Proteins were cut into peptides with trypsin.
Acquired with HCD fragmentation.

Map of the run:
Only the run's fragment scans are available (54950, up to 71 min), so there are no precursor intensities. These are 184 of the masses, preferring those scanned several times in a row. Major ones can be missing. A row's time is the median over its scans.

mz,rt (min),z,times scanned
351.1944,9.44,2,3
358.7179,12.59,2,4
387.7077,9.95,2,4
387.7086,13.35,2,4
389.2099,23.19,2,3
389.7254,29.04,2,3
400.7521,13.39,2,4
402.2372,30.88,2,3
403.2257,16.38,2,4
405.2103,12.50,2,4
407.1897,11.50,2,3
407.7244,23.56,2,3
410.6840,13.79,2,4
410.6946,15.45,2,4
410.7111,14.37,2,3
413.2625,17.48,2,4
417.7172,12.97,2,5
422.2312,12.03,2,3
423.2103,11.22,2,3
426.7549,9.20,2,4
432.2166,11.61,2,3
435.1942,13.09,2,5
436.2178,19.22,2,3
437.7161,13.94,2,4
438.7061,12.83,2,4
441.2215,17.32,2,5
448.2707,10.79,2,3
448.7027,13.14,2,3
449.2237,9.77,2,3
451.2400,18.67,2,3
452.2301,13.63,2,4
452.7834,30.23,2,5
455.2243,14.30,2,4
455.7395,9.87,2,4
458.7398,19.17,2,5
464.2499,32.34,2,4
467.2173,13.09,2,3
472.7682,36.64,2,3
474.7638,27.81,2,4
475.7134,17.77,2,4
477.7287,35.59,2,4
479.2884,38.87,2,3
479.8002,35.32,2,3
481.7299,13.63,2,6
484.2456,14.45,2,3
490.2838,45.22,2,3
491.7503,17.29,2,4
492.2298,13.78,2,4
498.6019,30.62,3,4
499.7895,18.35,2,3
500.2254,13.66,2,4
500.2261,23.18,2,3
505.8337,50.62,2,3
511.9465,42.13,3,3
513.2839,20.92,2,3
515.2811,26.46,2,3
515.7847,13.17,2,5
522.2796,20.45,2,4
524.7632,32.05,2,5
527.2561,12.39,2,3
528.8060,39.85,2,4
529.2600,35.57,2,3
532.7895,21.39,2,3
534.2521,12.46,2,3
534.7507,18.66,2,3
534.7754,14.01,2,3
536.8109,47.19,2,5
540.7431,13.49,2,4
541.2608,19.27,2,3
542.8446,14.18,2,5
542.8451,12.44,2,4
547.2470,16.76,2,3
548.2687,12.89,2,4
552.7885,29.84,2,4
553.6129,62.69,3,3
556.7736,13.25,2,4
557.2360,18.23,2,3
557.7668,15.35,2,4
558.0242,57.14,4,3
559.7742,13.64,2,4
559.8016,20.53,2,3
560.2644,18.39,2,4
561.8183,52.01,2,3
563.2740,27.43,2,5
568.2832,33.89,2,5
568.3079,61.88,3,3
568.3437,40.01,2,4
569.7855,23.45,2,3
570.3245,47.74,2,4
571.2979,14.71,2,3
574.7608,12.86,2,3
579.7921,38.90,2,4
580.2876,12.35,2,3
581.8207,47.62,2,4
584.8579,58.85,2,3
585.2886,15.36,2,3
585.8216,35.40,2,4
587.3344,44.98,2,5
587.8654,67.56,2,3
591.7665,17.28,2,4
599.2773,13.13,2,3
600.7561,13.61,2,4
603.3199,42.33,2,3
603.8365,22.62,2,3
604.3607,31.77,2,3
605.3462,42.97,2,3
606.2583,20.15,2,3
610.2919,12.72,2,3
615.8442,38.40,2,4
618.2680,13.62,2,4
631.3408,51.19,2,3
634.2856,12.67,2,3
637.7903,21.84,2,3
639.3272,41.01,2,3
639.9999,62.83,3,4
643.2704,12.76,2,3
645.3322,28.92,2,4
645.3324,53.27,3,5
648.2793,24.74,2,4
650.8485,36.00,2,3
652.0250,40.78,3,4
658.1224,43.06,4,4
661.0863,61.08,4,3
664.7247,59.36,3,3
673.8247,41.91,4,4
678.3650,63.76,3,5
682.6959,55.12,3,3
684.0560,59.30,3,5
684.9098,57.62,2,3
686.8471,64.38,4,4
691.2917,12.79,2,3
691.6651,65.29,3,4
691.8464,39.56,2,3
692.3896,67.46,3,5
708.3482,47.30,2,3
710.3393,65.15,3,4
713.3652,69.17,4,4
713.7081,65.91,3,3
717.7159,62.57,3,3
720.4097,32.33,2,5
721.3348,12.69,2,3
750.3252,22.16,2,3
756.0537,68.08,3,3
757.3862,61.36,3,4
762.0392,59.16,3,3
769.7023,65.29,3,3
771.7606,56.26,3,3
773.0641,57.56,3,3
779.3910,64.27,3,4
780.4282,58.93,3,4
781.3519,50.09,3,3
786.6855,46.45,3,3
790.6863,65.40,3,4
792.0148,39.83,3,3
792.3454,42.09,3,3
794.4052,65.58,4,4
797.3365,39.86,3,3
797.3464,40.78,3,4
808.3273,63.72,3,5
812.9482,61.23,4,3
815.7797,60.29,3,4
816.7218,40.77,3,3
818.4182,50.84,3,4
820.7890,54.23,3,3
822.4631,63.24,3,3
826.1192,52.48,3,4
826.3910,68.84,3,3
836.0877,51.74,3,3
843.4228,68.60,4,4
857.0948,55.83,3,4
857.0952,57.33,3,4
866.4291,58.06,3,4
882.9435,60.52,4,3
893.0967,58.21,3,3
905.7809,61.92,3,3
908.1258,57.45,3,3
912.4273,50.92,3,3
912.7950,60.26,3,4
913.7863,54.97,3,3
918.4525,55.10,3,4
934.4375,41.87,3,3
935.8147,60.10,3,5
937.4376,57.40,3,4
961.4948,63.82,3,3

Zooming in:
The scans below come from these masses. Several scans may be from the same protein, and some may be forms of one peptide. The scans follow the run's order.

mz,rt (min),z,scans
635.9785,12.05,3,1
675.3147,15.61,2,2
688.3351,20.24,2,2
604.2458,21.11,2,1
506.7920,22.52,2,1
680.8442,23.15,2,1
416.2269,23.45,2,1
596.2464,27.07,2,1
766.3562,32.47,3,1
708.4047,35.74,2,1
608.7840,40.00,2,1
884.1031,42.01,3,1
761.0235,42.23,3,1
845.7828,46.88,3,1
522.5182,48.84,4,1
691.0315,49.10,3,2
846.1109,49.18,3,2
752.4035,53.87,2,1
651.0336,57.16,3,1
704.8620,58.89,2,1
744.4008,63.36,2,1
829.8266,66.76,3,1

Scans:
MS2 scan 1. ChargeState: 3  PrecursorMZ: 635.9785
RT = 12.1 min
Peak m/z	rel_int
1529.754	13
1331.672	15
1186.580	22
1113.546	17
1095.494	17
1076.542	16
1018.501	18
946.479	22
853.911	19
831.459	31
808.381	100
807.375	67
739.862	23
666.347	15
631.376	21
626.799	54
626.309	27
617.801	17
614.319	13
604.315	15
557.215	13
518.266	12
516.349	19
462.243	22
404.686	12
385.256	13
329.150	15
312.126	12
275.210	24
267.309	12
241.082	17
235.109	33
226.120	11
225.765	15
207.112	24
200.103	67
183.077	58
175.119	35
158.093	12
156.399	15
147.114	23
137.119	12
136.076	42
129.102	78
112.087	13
Candidate peptides:
#1 AQEVM[+15.9949]KQEDAEDLQKK	99%
Explained peaks:
ion	m/z
y(1) +K	147.114
y(2) +K	275.210
y(4) +LQ	516.349
y(5) +D	631.376
y(7) +AE	831.459
y(8) +D	946.479
y(11) +KQE	1331.672
y(11)++	666.347
y(12)++ +M[+15.9949]	739.862
y(14)++ +EV	853.911
b(2) +AQ	200.103
b(3) +E	329.150
y(1)-H2O	129.102
y(3)-H2O	385.256
y(10)-NH3	1186.580
b(2)-NH3	183.077
b(14)-H2O++	807.375

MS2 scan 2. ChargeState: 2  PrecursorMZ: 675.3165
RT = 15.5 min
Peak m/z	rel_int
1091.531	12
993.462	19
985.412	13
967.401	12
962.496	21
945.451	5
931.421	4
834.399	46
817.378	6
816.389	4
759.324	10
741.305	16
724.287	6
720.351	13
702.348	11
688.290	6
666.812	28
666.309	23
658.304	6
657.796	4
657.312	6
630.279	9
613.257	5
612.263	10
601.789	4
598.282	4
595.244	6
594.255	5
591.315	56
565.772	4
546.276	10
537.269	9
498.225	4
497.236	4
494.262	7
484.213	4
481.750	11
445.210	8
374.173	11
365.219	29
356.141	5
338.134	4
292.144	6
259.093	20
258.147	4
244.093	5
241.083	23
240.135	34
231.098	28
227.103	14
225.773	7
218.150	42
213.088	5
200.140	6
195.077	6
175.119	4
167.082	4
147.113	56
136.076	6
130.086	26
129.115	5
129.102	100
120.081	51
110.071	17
Candidate peptides:
#1 EEEKNEPEFAK	99%
Explained peaks:
ion	m/z
y(1) +K	147.113
y(2) +A	218.150
y(3) +F	365.219
y(4) +E	494.262
y(5) +P	591.315
y(6) +E	720.351
y(7) +N	834.399
y(8) +K	962.496
y(8)++	481.750
y(9) +E	1091.531
y(9)++	546.276
b(2) +EE	259.093
b(5) +EKN	630.279
b(6) +E	759.324
b(8) +PE	985.412
y(1)-H2O	129.102
y(1)-NH3	130.086
y(2)-H2O	200.140
y(6)-H2O	702.348
y(7)-H2O	816.389
y(7)-NH3	817.378
y(9)-H2O++	537.269
y(10)-H2O++	601.789
b(2)-H2O	241.083
b(4)-H2O	498.225
b(5)-H2O	612.263
b(6)-H2O	741.305
b(8)-H2O	967.401
a(2)	231.098
parent-H2O++	666.309
int EP	227.103
int EK-H2O	240.135
int NE	244.093
int EK	258.147
int PEF	374.173
int PEFA	445.210
imm F	120.081
parent-H2O++ isotope	666.812

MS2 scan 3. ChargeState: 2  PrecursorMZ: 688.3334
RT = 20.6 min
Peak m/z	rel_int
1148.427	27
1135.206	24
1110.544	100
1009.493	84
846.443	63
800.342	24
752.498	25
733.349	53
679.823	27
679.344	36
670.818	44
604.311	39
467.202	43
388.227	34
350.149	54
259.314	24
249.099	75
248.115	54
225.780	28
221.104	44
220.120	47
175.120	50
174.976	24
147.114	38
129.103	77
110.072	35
Candidate peptides:
#1 QHTYIETDNVR	99%
Explained peaks:
ion	m/z
y(1) +R	175.120
y(3) +NV	388.227
y(5) +TD	604.311
y(6) +E	733.349
y(7) +I	846.443
y(8) +Y	1009.493
y(9) +T	1110.544
b(2)-H2O	248.115
b(2)-NH3	249.099
b(3)-NH3	350.149
parent-NH3++	679.823
imm H	110.072

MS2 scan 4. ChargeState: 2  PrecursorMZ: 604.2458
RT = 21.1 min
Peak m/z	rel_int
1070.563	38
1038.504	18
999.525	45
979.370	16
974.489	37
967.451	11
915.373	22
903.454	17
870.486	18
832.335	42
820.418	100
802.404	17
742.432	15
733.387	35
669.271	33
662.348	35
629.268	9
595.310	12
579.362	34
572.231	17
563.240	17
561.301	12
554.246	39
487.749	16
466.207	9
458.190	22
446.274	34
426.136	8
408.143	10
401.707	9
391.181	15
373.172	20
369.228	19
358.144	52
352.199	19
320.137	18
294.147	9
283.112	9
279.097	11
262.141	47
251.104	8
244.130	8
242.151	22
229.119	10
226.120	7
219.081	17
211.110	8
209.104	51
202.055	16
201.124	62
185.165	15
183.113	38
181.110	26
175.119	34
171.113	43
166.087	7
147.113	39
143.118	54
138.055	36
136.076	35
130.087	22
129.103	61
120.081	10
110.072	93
Candidate peptides:
#1 EVM[+15.9949]YDYEDK	99%
Explained peaks:
ion	m/z
y(1) +K	147.113
y(2) +D	262.141
y(3) +E	391.181
y(4) +Y	554.246
y(5) +D	669.271
y(6) +Y	832.335
y(7) +M[+15.9949]	979.370
b(2) +EV	229.119
y(1)-H2O	129.103
y(1)-NH3	130.087
y(2)-H2O	244.130
y(3)-H2O	373.172
y(7)-CH4SO	915.373
b(2)-H2O	211.110
b(3)-H2O	358.144
a(2)	201.124
int DYE	408.143
int M[+15.9949]YD	426.136
imm Y	136.076
Further peaks fit a co-eluting peptide: AVAM[+15.9949]SATDGLTR/2 at m/z 604.80, with b(2) 171.113, y(1) 175.119, b(3) 242.151, y(4) 446.274, y(5) 561.301, y(6) 662.348, y(7) 733.387, y(8) 820.418, y(9) 967.451

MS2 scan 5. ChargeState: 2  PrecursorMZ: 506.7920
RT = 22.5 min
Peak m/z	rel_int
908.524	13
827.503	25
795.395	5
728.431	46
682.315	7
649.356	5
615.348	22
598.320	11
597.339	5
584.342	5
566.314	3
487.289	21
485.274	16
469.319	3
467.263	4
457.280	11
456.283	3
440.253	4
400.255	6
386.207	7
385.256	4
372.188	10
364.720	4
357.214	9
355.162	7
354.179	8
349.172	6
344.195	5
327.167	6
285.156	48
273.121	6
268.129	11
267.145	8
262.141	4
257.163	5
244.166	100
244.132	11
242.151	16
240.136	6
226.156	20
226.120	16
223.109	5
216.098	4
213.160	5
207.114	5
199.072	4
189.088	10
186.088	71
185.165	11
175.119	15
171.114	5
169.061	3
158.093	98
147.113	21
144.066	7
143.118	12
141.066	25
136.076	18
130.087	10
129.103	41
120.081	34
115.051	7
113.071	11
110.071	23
Candidate peptides:
#1 NAVLQSGVPK	99%
Explained peaks:
ion	m/z
y(1) +K	147.113
y(2) +P	244.166
y(4) +GV	400.255
y(5) +S	487.289
y(6) +Q	615.348
y(7) +L	728.431
y(7)++	364.720
y(8) +V	827.503
b(2) +NA	186.088
b(3) +V	285.156
y(1)-H2O	129.103
y(1)-NH3	130.087
y(2)-H2O	226.156
y(6)-H2O	597.339
y(6)-NH3	598.320
b(2)-NH3	169.061
b(3)-H2O	267.145
b(3)-NH3	268.129
a(2)	158.093
a(3)	257.163
int AV-CO	143.118
int AV	171.114
int VL-CO	185.165
int VL	213.160
int QS	216.098
int LQ	242.151
int QSG	273.121
int QSGV	372.188
int LQSG	386.207

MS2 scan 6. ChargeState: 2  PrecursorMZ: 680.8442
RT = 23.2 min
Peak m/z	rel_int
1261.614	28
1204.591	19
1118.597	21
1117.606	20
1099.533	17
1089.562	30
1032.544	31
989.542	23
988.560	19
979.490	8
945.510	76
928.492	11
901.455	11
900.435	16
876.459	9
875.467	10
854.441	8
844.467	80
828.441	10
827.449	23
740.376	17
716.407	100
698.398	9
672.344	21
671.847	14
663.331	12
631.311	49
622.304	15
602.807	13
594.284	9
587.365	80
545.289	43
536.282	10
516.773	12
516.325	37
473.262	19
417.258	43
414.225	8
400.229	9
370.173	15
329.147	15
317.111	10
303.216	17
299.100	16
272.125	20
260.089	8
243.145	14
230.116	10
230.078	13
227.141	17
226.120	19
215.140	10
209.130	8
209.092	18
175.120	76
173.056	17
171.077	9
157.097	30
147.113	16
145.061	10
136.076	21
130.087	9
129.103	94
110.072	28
Candidate peptides:
#1 VGDGSTQEAVNKR	99%
Explained peaks:
ion	m/z
y(1) +R	175.120
y(2) +K	303.216
y(3) +N	417.258
y(4) +V	516.325
y(5) +A	587.365
y(6) +E	716.407
y(7) +Q	844.467
y(8) +T	945.510
y(8)++	473.262
y(9) +S	1032.544
y(9)++	516.773
y(10) +G	1089.562
y(10)++	545.289
y(11) +D	1204.591
y(11)++	602.807
y(12) +G	1261.614
y(12)++	631.311
b(2) +VG	157.097
b(3) +D	272.125
b(4) +G	329.147
y(3)-NH3	400.229
y(6)-H2O	698.398
y(7)-NH3	827.449
y(7)-NH3++	414.225
y(8)-NH3	928.492
y(10)-H2O++	536.282
y(11)-NH3++	594.284
y(12)-H2O++	622.304
a(2)	129.103
parent-H2O++	671.847
int GS	145.061
int GD	173.056
int GDG	230.078
int TQ	230.116
int NK	243.145
int DGS	260.089
int GDGS	317.111
parent-H2O++ isotope	672.344

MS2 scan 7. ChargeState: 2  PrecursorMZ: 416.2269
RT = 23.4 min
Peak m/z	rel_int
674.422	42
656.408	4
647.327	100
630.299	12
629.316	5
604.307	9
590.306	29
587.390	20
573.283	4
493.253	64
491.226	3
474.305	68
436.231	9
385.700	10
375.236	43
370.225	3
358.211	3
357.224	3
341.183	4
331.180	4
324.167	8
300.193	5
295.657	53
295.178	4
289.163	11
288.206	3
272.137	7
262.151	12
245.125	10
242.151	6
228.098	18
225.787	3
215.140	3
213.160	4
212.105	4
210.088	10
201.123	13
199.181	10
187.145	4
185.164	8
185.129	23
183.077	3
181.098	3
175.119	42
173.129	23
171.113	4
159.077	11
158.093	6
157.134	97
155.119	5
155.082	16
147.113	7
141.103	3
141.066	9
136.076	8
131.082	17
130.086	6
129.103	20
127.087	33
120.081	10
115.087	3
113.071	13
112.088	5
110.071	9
Candidate peptides:
#1 ALGPGFNR	99%
Explained peaks:
ion	m/z
y(1) +R	175.119
y(2) +N	289.163
y(3) +F	436.231
y(4) +G	493.253
y(5) +P	590.306
y(5)++	295.657
y(6) +G	647.327
y(6)++	324.167
b(2) +AL	185.129
b(3) +G	242.151
y(1)-NH3	158.093
y(2)-NH3	272.137
y(5)-NH3	573.283
y(6)-NH3	630.299
a(2)	157.134
int GP-CO	127.087
int GP	155.082
int LG	171.113
int GPG	212.105
imm R-NH3	112.088
imm F	120.081

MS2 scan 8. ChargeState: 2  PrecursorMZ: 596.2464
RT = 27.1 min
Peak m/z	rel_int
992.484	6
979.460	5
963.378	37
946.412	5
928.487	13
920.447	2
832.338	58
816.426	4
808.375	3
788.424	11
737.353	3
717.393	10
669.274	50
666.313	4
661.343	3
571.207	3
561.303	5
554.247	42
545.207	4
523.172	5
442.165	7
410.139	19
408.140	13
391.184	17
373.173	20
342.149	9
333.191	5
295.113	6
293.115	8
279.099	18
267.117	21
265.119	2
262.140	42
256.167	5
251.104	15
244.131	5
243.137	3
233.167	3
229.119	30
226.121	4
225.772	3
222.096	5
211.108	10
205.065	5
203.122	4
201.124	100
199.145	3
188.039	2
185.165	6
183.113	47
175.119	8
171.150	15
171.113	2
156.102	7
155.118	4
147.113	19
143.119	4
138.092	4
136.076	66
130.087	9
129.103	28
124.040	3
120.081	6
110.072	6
Compared with scan 4, this peptide measures about 16.00 Da lighter. Recurring here: scan 4's b(2), y(1), y(2), y(3), y(4), y(5) and y(6). Shifted by that mass: that scan's y(7) to 963.378.
Candidate peptides:
#1 EVMYDYEDK	99%
Explained peaks:
ion	m/z
y(1) +K	147.113
y(2) +D	262.140
y(3) +E	391.184
y(4) +Y	554.247
y(5) +D	669.274
y(6) +Y	832.338
y(7) +M	963.378
b(2) +EV	229.119
y(1)-H2O	129.103
y(1)-NH3	130.087
y(2)-H2O	244.131
y(3)-H2O	373.173
b(2)-H2O	211.108
b(3)-H2O	342.149
a(2)	201.124
int YD-CO	251.104
int YE-CO	265.119
int MY-CO	267.117
int YD	279.099
int YE	293.115
int MY	295.113
int DYE	408.140
int MYD	410.139
int YDY	442.165
int DYED	523.172
int YDYE	571.207
imm Y	136.076

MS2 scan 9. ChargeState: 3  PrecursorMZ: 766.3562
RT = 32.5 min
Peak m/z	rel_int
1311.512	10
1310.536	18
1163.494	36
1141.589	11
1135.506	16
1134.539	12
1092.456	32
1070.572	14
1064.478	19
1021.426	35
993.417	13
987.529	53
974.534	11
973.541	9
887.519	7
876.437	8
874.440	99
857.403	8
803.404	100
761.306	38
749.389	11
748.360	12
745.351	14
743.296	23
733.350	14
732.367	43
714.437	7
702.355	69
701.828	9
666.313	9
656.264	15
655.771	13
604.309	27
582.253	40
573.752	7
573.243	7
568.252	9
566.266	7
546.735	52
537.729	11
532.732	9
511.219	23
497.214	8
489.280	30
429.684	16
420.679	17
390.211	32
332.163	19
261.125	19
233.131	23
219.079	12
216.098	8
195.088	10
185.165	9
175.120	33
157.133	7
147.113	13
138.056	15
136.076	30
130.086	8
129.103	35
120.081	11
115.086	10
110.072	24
Candidate peptides:
#1 ADRDESSPYAAM[+15.9949]LAAQDVSQR	99%
Explained peaks:
ion	m/z
y(1) +R	175.120
y(3) +SQ	390.211
y(4) +V	489.280
y(5) +D	604.309
y(6) +Q	732.367
y(7) +A	803.404
y(8) +A	874.440
y(9) +L	987.529
b(7)	761.306
b(8)++ +P	429.684
b(9) +Y	1021.426
b(9)++	511.219
b(10) +A	1092.456
b(10)++	546.735
b(11) +A	1163.494
b(11)++	582.253
b(12) +M[+15.9949]	1310.536
b(12)++	655.771
b(6)-H2O	656.264
b(7)-H2O	743.296
b(8)-H2O++	420.679
b(10)-H2O++	537.729
b(11)-H2O++	573.243
a(11)	1135.506
int SQ	216.098
int AM[+15.9949]	219.079
int PY-CO	233.131
int PY	261.125
int PYA	332.163
imm Y	136.076

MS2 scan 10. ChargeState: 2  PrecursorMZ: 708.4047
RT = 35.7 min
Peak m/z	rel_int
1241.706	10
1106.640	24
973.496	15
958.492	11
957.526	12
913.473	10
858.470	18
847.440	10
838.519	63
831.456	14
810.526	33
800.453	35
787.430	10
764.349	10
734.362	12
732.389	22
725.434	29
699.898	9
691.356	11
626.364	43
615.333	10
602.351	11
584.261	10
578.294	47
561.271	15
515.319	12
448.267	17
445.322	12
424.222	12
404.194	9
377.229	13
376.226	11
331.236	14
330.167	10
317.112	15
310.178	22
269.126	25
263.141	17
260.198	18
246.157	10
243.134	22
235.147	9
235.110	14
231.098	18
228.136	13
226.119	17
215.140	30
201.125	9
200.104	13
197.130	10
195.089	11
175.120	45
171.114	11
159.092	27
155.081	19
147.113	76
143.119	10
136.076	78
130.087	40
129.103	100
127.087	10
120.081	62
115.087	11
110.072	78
Candidate peptides:
#1 RALVADVLPGNYK	99%
Explained peaks:
ion	m/z
y(1) +K	147.113
y(2) +Y	310.178
y(3) +N	424.222
y(5) +PG	578.294
b(6)	626.364
b(7) +V	725.434
b(8) +L	838.519
b(11) +PGN	1106.640
y(1)-H2O	129.103
y(1)-NH3	130.087
y(5)-NH3	561.271
y(12)-H2O	1241.706
a(8)	810.526
parent-NH3++	699.898
int PGN	269.126
imm Y	136.076

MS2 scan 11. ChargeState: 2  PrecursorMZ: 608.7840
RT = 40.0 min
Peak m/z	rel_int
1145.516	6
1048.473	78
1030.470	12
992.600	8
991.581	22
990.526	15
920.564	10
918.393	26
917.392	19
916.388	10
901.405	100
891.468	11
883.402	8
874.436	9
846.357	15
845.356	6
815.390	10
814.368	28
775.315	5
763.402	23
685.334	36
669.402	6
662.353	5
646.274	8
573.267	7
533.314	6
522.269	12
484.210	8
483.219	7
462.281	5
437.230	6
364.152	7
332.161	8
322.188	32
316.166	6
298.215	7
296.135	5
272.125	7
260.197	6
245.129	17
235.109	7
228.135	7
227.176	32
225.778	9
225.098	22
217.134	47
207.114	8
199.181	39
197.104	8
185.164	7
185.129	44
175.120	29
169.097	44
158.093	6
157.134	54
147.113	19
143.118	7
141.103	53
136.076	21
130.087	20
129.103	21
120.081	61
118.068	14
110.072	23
Candidate peptides:
#1 APFSEYAEFR	99%
Explained peaks:
ion	m/z
y(1) +R	175.120
y(2) +F	322.188
y(4) +AE	522.269
y(5) +Y	685.334
y(6) +E	814.368
y(7) +S	901.405
y(8) +F	1048.473
y(9) +P	1145.516
y(9)++	573.267
b(2) +AP	169.097
b(3) +F	316.166
y(1)-NH3	158.093
y(7)-H2O	883.402
y(8)-H2O	1030.470
a(2)	141.103
int FS-CO	207.114
int PF-CO	217.134
int FS	235.109
int PF	245.129
int PFS	332.161
int FSE	364.152
imm F	120.081
imm Y	136.076

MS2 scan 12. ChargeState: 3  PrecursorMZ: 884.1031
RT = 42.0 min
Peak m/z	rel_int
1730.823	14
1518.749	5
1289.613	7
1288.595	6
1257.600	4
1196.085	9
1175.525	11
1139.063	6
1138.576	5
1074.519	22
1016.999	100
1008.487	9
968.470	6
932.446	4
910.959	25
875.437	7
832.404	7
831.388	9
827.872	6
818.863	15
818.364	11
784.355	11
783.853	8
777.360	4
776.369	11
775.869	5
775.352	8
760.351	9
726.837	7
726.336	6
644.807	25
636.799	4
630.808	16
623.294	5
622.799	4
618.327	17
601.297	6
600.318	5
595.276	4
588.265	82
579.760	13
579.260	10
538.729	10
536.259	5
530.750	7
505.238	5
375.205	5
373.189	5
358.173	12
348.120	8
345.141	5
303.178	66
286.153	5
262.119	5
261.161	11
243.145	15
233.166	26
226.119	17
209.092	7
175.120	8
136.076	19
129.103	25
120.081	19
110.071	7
Candidate peptides:
#1 LFNKDPDASIQFVENRPFNDQR	90%
Explained peaks:
ion	m/z
y(1) +R	175.120
y(2) +Q	303.178
y(6)	776.369
y(14)++	875.437
y(15)++ +A	910.959
y(16)++ +D	968.470
y(17)++ +P	1016.999
y(18)++ +D	1074.519
b(2) +LF	261.161
b(3) +N	375.205
b(5) +KD	618.327
y(2)-NH3	286.153
y(10)-NH3	1257.600
y(17)-NH3++	1008.487
b(3)-NH3	358.173
b(5)-H2O	600.318
b(5)-NH3	601.297
a(2)	233.166
int NK	243.145
int FN	262.119
imm F	120.081

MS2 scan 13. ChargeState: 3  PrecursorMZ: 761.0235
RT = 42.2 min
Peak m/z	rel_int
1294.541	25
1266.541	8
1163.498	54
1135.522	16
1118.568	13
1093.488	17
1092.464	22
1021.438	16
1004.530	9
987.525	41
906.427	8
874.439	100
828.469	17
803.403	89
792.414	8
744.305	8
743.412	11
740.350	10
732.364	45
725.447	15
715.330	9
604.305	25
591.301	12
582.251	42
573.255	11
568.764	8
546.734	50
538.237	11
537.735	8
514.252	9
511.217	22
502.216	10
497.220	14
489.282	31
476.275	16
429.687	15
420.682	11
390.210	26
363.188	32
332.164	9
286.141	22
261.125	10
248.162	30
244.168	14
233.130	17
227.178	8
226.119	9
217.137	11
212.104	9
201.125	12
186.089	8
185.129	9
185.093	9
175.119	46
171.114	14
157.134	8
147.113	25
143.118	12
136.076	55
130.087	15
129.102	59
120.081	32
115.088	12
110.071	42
Relative to scan 9, the neutral mass is about 16.00 Da lighter. The peaks in common include scan 9's y(1), y(3), y(4), y(5), y(6), y(7), y(8) and y(9). Shifted by that mass: that scan's b(12) to 1294.541.
Candidate peptides:
#1 ADRDESSPYAAMLAAQDVSQR	99%
Explained peaks:
ion	m/z
y(1) +R	175.119
y(3) +SQ	390.210
y(4) +V	489.282
y(5) +D	604.305
y(6) +Q	732.364
y(7) +A	803.403
y(8) +A	874.439
y(9) +L	987.525
y(10) +M	1118.568
b(8)++	429.687
b(9)++ +Y	511.217
b(10) +A	1092.464
b(10)++	546.734
b(11) +A	1163.498
b(11)++	582.251
b(12) +M	1294.541
b(8)-H2O++	420.682
b(9)-H2O++	502.216
b(10)-H2O++	537.735
a(12)	1266.541
int LA-CO	157.134
int SP	185.093
int LA	185.129
int PY-CO	233.130
int PY	261.125
imm Y	136.076
b(10)-H2O++ isotope	538.237

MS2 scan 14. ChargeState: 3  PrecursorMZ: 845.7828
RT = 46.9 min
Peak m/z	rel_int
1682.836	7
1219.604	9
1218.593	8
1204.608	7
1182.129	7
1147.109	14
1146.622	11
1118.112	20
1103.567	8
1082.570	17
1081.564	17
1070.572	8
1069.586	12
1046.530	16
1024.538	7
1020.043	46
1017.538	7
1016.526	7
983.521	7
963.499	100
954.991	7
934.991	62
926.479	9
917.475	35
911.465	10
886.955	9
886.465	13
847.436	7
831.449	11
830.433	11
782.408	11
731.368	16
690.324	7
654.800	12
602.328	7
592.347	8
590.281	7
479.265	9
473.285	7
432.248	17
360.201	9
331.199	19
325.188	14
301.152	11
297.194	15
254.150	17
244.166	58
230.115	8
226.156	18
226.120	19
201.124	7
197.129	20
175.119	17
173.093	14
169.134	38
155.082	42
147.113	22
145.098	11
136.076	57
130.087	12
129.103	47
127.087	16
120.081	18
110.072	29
Candidate peptides:
#1 ATAGPVLGPPWQRPENGYLVTSPK	99%
Explained peaks:
ion	m/z
y(1) +K	147.113
y(2) +P	244.166
y(3) +S	331.199
y(4) +T	432.248
y(15)++	886.465
y(16)++ +P	934.991
y(17)++ +G	963.499
y(18)++ +L	1020.043
y(19)++ +V	1069.586
y(20)++ +P	1118.112
y(21)++ +G	1146.622
y(22)++ +A	1182.129
b(2) +AT	173.093
b(4) +AG	301.152
y(1)-H2O	129.103
y(1)-NH3	130.087
y(2)-H2O	226.156
y(16)-NH3++	926.479
y(17)-NH3++	954.991
b(2)-H2O	155.082
b(3)-H2O	226.120
b(6)-H2O	479.265
b(7)-H2O	592.347
a(2)	145.098
int PV-CO	169.134
int PV	197.129
int TAG	230.115
int GPV	254.150
int AGPV	325.188
imm Y	136.076
Further peaks fit a co-eluting peptide: LSRPNVDELGYADSVSVEEIGGAR/3 at m/z 845.09, with y(1) 175.119, b(2) 201.124, y(4) 360.201, y(5) 473.285, y(6) 602.328, y(7) 731.368, b(8) 911.465, y(9) 917.475, b(10) 1081.564

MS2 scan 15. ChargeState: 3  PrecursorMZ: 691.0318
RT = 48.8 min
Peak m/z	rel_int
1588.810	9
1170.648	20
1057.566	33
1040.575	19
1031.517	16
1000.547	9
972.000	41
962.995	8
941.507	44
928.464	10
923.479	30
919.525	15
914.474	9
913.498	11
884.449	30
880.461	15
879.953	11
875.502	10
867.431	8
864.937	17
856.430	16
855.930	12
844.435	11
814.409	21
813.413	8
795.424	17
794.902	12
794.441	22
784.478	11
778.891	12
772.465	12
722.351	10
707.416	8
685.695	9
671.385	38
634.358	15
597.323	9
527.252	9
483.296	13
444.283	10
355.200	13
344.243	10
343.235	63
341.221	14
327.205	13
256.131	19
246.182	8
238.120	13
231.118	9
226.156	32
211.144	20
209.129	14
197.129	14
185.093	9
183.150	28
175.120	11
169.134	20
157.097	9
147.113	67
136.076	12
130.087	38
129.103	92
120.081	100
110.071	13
Candidate peptides: none found

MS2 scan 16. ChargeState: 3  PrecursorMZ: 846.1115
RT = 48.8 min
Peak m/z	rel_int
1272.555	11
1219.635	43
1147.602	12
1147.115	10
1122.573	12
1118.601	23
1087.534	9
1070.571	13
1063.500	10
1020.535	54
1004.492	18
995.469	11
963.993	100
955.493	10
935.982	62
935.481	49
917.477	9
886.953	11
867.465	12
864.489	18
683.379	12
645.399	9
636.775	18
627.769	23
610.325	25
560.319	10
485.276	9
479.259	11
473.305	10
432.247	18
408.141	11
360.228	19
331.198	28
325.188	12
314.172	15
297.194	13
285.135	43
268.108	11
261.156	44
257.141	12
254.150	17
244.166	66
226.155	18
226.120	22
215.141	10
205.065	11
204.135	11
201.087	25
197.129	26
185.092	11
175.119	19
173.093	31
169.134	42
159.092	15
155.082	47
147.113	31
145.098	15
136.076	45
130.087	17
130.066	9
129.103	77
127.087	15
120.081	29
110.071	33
Compared with scan 14, this peptide measures about 0.99 Da heavier. Shared peaks include scan 14's b(2), y(1), y(2), y(3) and y(4). Moved by the same mass, divided by the ion's charge: scan 14's y(15)++ to 886.953, y(16)++ to 935.481, y(17)++ to 963.993, y(18)++ to 1020.535, y(20)++ to 1118.601.
Candidate peptides:
#1 ATAGPVLGPPWQRPEN[+0.9840]GYLVTSPK	85%
#2 ATAGPVLGPPWQ[+0.9840]RPENGYLVTSPK	5%
Too few site-determining ions to place the modification firmly.
Explained peaks, taking the likeliest candidate:
ion	m/z
y(1) +K	147.113
y(2) +P	244.166
y(3) +S	331.198
y(4) +T	432.247
y(8)	864.489
y(15)++	886.953
y(16)++ +P	935.481
y(17)++ +G	963.993
y(18)++ +L	1020.535
y(20)++ +PV	1118.601
y(21)++ +G	1147.115
b(2) +AT	173.093
y(1)-H2O	129.103
y(1)-NH3	130.087
y(2)-H2O	226.155
y(3)-NH3	314.172
b(2)-H2O	155.082
b(3)-H2O	226.120
b(6)-H2O	479.259
a(2)	145.098
int PV-CO	169.134
int SP	185.092
int PV	197.129
int GPV	254.150
int AGPV	325.188
imm Y	136.076
imm W	159.092
y(16)++ isotope	935.982

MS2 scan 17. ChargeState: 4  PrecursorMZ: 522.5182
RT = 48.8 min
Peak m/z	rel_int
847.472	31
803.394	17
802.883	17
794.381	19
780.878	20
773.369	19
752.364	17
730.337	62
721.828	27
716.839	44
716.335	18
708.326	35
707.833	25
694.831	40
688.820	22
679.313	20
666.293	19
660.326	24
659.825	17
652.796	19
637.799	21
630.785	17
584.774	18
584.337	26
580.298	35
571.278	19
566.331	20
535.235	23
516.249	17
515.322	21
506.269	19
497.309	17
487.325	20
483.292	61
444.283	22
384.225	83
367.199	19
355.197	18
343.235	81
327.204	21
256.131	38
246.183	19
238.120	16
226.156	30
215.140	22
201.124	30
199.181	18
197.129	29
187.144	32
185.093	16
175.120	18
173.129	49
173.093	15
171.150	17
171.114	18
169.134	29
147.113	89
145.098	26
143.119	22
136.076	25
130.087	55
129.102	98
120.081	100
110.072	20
Candidate peptides:
#1 KPSAVTANDFVFSGLATPVK with a potassium ion in place of a proton (+37.956 Da); the site is not settled	90%
Explained peaks:
ion	m/z
y(1) +K	147.113
y(2) +V	246.183
y(3) +P	343.235
y(4) +T	444.283
y(5) +A	515.322
y(12)++	659.825
y(13)++ +N	716.839
y(14)++ +A	752.364
y(15)++ +T	802.883
b(2) +KP	226.156
b(4) +SA	384.225
b(5) +V	483.292
b(6) +T	584.337
b(10)++	535.235
b(11)++ +V	584.774
b(14)++ +FSG	730.337
y(1)-H2O	129.102
y(1)-NH3	130.087
y(5)-H2O	497.309
y(13)-H2O++	707.833
y(13)-NH3++	708.326
y(15)-NH3++	794.381
b(4)-NH3	367.199
b(6)-H2O	566.331
b(14)-NH3++	721.828
int AV-CO	143.119
int TA-CO	145.098
int PV-CO	169.134
int AV	171.114
int TA	173.093
int VT-CO	173.129
int PS	185.093
int PV	197.129
int VT	201.124
int PSA-H2O	238.120
int PSA	256.131
int PSAV	355.197
imm F	120.081
y(12)++ isotope	660.326

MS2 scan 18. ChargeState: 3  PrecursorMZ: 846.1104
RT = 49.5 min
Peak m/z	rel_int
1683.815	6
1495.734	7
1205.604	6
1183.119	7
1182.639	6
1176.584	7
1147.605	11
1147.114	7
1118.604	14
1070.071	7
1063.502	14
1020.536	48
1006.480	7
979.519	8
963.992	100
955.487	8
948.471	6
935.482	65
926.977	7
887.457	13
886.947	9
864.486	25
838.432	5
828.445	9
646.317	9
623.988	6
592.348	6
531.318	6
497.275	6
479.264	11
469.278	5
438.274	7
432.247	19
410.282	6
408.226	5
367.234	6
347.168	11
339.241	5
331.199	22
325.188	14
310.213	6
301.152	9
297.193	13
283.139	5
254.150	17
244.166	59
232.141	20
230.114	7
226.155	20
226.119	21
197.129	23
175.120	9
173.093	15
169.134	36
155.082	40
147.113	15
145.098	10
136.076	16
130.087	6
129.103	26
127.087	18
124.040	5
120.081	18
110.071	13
The same precursor as scan 16. Recurring here: that scan's y(4), y(8), y(15)++, y(16)++, y(17)++, y(18)++, y(20)++ and y(21)++.
Candidate peptides:
#1 ATAGPVLGPPWQRPEN[+0.9840]GYLVTSPK	99%
Explained peaks:
ion	m/z
y(1) +K	147.113
y(2) +P	244.166
y(3) +S	331.199
y(4) +T	432.247
y(5) +V	531.318
y(8) +GYL	864.486
y(9) +N[+0.9840]	979.519
y(11) +PE	1205.604
y(14)++ +WQR	838.432
y(15)++ +P	886.947
y(16)++ +P	935.482
y(17)++ +G	963.992
y(18)++ +L	1020.536
y(19)++ +V	1070.071
y(20)++ +P	1118.604
y(21)++ +G	1147.114
y(22)++ +A	1182.639
b(2) +AT	173.093
b(4) +AG	301.152
b(6) +PV	497.275
y(1)-H2O	129.103
y(1)-NH3	130.087
y(2)-H2O	226.155
y(16)-NH3++	926.977
y(17)-NH3++	955.487
b(2)-H2O	155.082
b(3)-H2O	226.119
b(4)-H2O	283.139
b(6)-H2O	479.264
b(7)-H2O	592.348
a(2)	145.098
a(6)	469.278
int PV-CO	169.134
int PV	197.129
int TAG	230.114
int GPV	254.150
int PVL	310.213
int AGPV	325.188
int GPVL	367.234
imm Y	136.076
y(21)++ isotope	1147.605

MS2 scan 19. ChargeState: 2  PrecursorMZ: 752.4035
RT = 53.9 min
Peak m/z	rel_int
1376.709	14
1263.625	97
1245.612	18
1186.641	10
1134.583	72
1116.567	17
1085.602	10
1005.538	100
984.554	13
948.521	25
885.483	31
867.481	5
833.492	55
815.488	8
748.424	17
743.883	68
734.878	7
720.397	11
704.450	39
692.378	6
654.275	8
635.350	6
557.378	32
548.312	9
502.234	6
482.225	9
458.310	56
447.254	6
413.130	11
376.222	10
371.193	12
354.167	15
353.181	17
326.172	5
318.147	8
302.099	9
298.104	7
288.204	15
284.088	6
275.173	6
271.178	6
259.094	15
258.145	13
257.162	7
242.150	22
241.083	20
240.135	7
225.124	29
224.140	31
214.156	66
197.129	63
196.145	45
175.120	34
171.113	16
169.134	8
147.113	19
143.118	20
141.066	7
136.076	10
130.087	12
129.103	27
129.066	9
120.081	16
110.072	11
Candidate peptides:
#1 GLM[+15.9949]TTVHSLTATQK	45%
#2 GLM[+15.9949]TTVHSITATQK	45%
Mass alone cannot separate the I and L versions.
Explained peaks, taking the likeliest candidate:
ion	m/z
y(1) +K	147.113
y(2) +Q	275.173
y(3) +T	376.222
y(4) +A	447.254
y(5) +T	548.312
y(7) +SL	748.424
y(8) +H	885.483
y(9) +V	984.554
y(10) +T	1085.602
y(11) +T	1186.641
b(2) +GL	171.113
b(3) +M[+15.9949]	318.147
y(1)-H2O	129.103
y(1)-NH3	130.087
y(2)-H2O	257.162
y(2)-NH3	258.145
y(8)-H2O	867.481
b(5)-H2O	502.234
b(7)-CH4SO	692.378
a(2)	143.118
parent-CH4SO++	720.397
parent-NH3++	743.883
imm H	110.072

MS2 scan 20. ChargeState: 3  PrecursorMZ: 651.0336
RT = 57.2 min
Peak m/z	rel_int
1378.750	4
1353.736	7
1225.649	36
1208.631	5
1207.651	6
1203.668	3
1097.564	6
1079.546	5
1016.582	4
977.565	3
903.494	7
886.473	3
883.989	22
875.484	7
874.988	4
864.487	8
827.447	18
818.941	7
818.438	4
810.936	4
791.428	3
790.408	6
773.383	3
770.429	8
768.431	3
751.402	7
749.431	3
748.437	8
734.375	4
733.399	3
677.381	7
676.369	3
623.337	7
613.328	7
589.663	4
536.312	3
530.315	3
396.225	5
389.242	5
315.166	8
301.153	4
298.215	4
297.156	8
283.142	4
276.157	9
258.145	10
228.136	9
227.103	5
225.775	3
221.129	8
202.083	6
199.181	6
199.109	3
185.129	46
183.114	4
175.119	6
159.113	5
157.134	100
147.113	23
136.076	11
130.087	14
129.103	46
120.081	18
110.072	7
Candidate peptides:
#1 AILNSVKPELLQSFLEK with a sodium ion in place of a proton (+21.982 Da); the site is not settled	90%
Explained peaks:
ion	m/z
y(1) +K	147.113
y(2) +E	276.157
y(3) +L	389.242
y(4) +F	536.312
y(5) +S	623.337
y(6) +Q	751.402
y(7) +L	864.487
y(8) +L	977.565
y(10) +PE[+21.9819]	1225.649
y(10)++	613.328
y(11) +K	1353.736
y(11)++	677.381
y(13)++ +SV	770.429
y(14)++ +N	827.447
y(15)++ +L	883.989
y(15)+++	589.663
b(2) +AI	185.129
b(3) +L	298.215
y(1)-H2O	129.103
y(1)-NH3	130.087
y(2)-H2O	258.145
y(6)-H2O	733.399
y(6)-NH3	734.375
y(10)-H2O	1207.651
y(10)-NH3	1208.631
y(14)-H2O++	818.438
y(14)-NH3++	818.941
y(15)-H2O++	874.988
y(15)-NH3++	875.484
a(2)	157.134
int NS	202.083
int LN	228.136
int NSV-H2O	283.142
int LNS-H2O	297.156
int NSV	301.153
int LNS	315.166
imm F	120.081

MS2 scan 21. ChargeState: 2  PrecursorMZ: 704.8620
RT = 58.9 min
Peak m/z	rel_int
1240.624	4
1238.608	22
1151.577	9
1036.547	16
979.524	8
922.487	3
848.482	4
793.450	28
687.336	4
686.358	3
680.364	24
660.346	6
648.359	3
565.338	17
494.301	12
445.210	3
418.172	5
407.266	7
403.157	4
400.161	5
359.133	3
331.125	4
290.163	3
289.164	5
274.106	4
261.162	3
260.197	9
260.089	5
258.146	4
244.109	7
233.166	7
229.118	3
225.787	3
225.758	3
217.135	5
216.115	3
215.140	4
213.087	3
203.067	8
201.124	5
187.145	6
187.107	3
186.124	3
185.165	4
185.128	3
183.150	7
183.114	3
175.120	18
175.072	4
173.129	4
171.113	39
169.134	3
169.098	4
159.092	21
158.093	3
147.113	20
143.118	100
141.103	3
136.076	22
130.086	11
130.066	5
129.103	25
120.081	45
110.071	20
Candidate peptides:
#1 AVSDGWLDASFLK	99%
Explained peaks:
ion	m/z
y(1) +K	147.113
y(2) +L	260.197
y(3) +F	407.266
y(4) +S	494.301
y(5) +A	565.338
y(6) +D	680.364
y(7) +L	793.450
y(8) +W	979.524
y(9) +G	1036.547
y(10) +D	1151.577
y(11) +S	1238.608
b(2) +AV	171.113
b(3) +S	258.146
y(1)-H2O	129.103
y(1)-NH3	130.086
y(12)-H2O++	660.346
a(2)	143.118
int VS-H2O	169.098
int SD-CO	175.072
int VS	187.107
int LD-CO	201.124
int SD	203.067
int GW-CO	216.115
int LD	229.118
int FL-CO	233.166
int GW	244.109
int SDG	260.089
int FL	261.162
int DAS	274.106
imm F	120.081
imm W	159.092

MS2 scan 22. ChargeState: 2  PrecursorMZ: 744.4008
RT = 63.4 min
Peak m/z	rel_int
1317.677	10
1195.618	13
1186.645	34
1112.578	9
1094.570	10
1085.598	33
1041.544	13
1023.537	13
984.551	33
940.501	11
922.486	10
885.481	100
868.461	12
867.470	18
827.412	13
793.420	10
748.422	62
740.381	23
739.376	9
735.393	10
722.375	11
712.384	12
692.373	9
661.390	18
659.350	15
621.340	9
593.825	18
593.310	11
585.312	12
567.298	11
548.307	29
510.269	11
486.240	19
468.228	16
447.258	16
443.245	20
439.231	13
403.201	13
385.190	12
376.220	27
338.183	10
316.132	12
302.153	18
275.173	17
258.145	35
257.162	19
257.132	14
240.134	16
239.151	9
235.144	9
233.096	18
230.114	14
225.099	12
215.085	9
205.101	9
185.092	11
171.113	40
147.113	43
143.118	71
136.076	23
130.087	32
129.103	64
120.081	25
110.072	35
Candidate peptides:
#1 GLMTTVHSLTATQK	50%
#2 GLMTTVHSITATQK	50%
Mass alone cannot separate the I and L versions.
Explained peaks, taking the likeliest candidate:
ion	m/z
y(1) +K	147.113
y(2) +Q	275.173
y(3) +T	376.220
y(4) +A	447.258
y(5) +T	548.307
y(6) +L	661.390
y(7) +S	748.422
y(8) +H	885.481
y(8)++	443.245
y(9) +V	984.551
y(10) +T	1085.598
y(11) +T	1186.645
y(11)++	593.825
y(12) +M	1317.677
y(12)++	659.350
b(2) +GL	171.113
b(3) +M	302.153
b(4) +T	403.201
b(7) +TVH	740.381
b(8) +S	827.412
b(9) +L	940.501
b(10) +T	1041.544
b(11) +A	1112.578
y(1)-H2O	129.103
y(1)-NH3	130.087
y(2)-H2O	257.162
y(2)-NH3	258.145
y(8)-H2O	867.470
y(8)-NH3	868.461
b(4)-H2O	385.190
b(5)-H2O	486.240
b(6)-H2O	585.312
b(7)-H2O	722.375
b(9)-H2O	922.486
b(10)-H2O	1023.537
b(11)-H2O	1094.570
b(12)-H2O	1195.618
a(2)	143.118
a(7)	712.384
parent-H2O++	735.393
int MT-CO	205.101
int MT-H2O	215.085
int HS	225.099
int TQ	230.114
int MT	233.096
int TVH	338.183
int TTVH	439.231
imm H	110.072

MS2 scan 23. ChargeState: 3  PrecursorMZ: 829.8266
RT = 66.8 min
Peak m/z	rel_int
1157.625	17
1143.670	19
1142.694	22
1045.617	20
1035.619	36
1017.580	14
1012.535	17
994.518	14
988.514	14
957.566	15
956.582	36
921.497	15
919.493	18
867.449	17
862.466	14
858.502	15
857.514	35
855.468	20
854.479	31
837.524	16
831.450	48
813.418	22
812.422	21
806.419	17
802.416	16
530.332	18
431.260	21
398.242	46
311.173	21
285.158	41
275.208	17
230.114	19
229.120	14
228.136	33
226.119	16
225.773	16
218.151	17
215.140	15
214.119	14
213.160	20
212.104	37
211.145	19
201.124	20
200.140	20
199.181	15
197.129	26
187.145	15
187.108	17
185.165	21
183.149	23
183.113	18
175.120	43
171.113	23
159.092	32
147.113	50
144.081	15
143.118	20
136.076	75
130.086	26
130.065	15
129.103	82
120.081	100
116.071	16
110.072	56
Candidate peptides:
#1 LNGIALRVPTPNVSVVDLVVNVAK	99%
Explained peaks:
ion	m/z
y(1) +K	147.113
y(2) +A	218.151
y(4) +NV	431.260
y(5) +V	530.332
y(8) +DLV	857.514
y(9) +V	956.582
y(11) +SV	1142.694
y(20)++	1045.617
b(2) +LN	228.136
b(3) +G	285.158
b(4) +I	398.242
b(8)	837.524
b(10) +PT	1035.619
y(1)-H2O	129.103
y(1)-NH3	130.086
y(2)-NH3	201.124
a(2)	200.140
int PNV	311.173

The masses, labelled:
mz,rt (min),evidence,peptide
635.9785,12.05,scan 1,AQEVM[+15.9949]KQEDAEDLQKK
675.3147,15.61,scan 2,EEEKNEPEFAK
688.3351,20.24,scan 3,QHTYIETDNVR
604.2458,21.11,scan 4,EVM[+15.9949]YDYEDK
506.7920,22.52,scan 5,NAVLQSGVPK
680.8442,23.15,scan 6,VGDGSTQEAVNKR
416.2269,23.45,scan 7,ALGPGFNR
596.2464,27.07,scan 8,EVMYDYEDK
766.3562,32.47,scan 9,ADRDESSPYAAM[+15.9949]LAAQDVSQR
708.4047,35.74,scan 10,RALVADVLPGNYK
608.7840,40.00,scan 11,APFSEYAEFR
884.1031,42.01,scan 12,LFNKDPDASIQFVENRPFNDQR
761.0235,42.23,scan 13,ADRDESSPYAAMLAAQDVSQR
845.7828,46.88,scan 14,ATAGPVLGPPWQRPENGYLVTSPK
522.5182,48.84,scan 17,"KPSAVTANDFVFSGLATPVK plus a potassium ion in place of a proton (+37.956 Da), site not determined"
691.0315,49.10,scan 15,unassigned
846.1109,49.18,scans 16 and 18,ATAGPVLGPPWQRPEN[+0.9840]GYLVTSPK
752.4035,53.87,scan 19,GLM[+15.9949]TTVHSLTATQK (I or L uncertain)
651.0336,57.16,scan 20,"AILNSVKPELLQSFLEK plus a sodium ion in place of a proton (+21.982 Da), site not determined"
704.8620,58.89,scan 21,AVSDGWLDASFLK
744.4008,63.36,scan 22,GLMTTVHSLTATQK (I or L uncertain)
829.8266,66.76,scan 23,LNGIALRVPTPNVSVVDLVVNVAK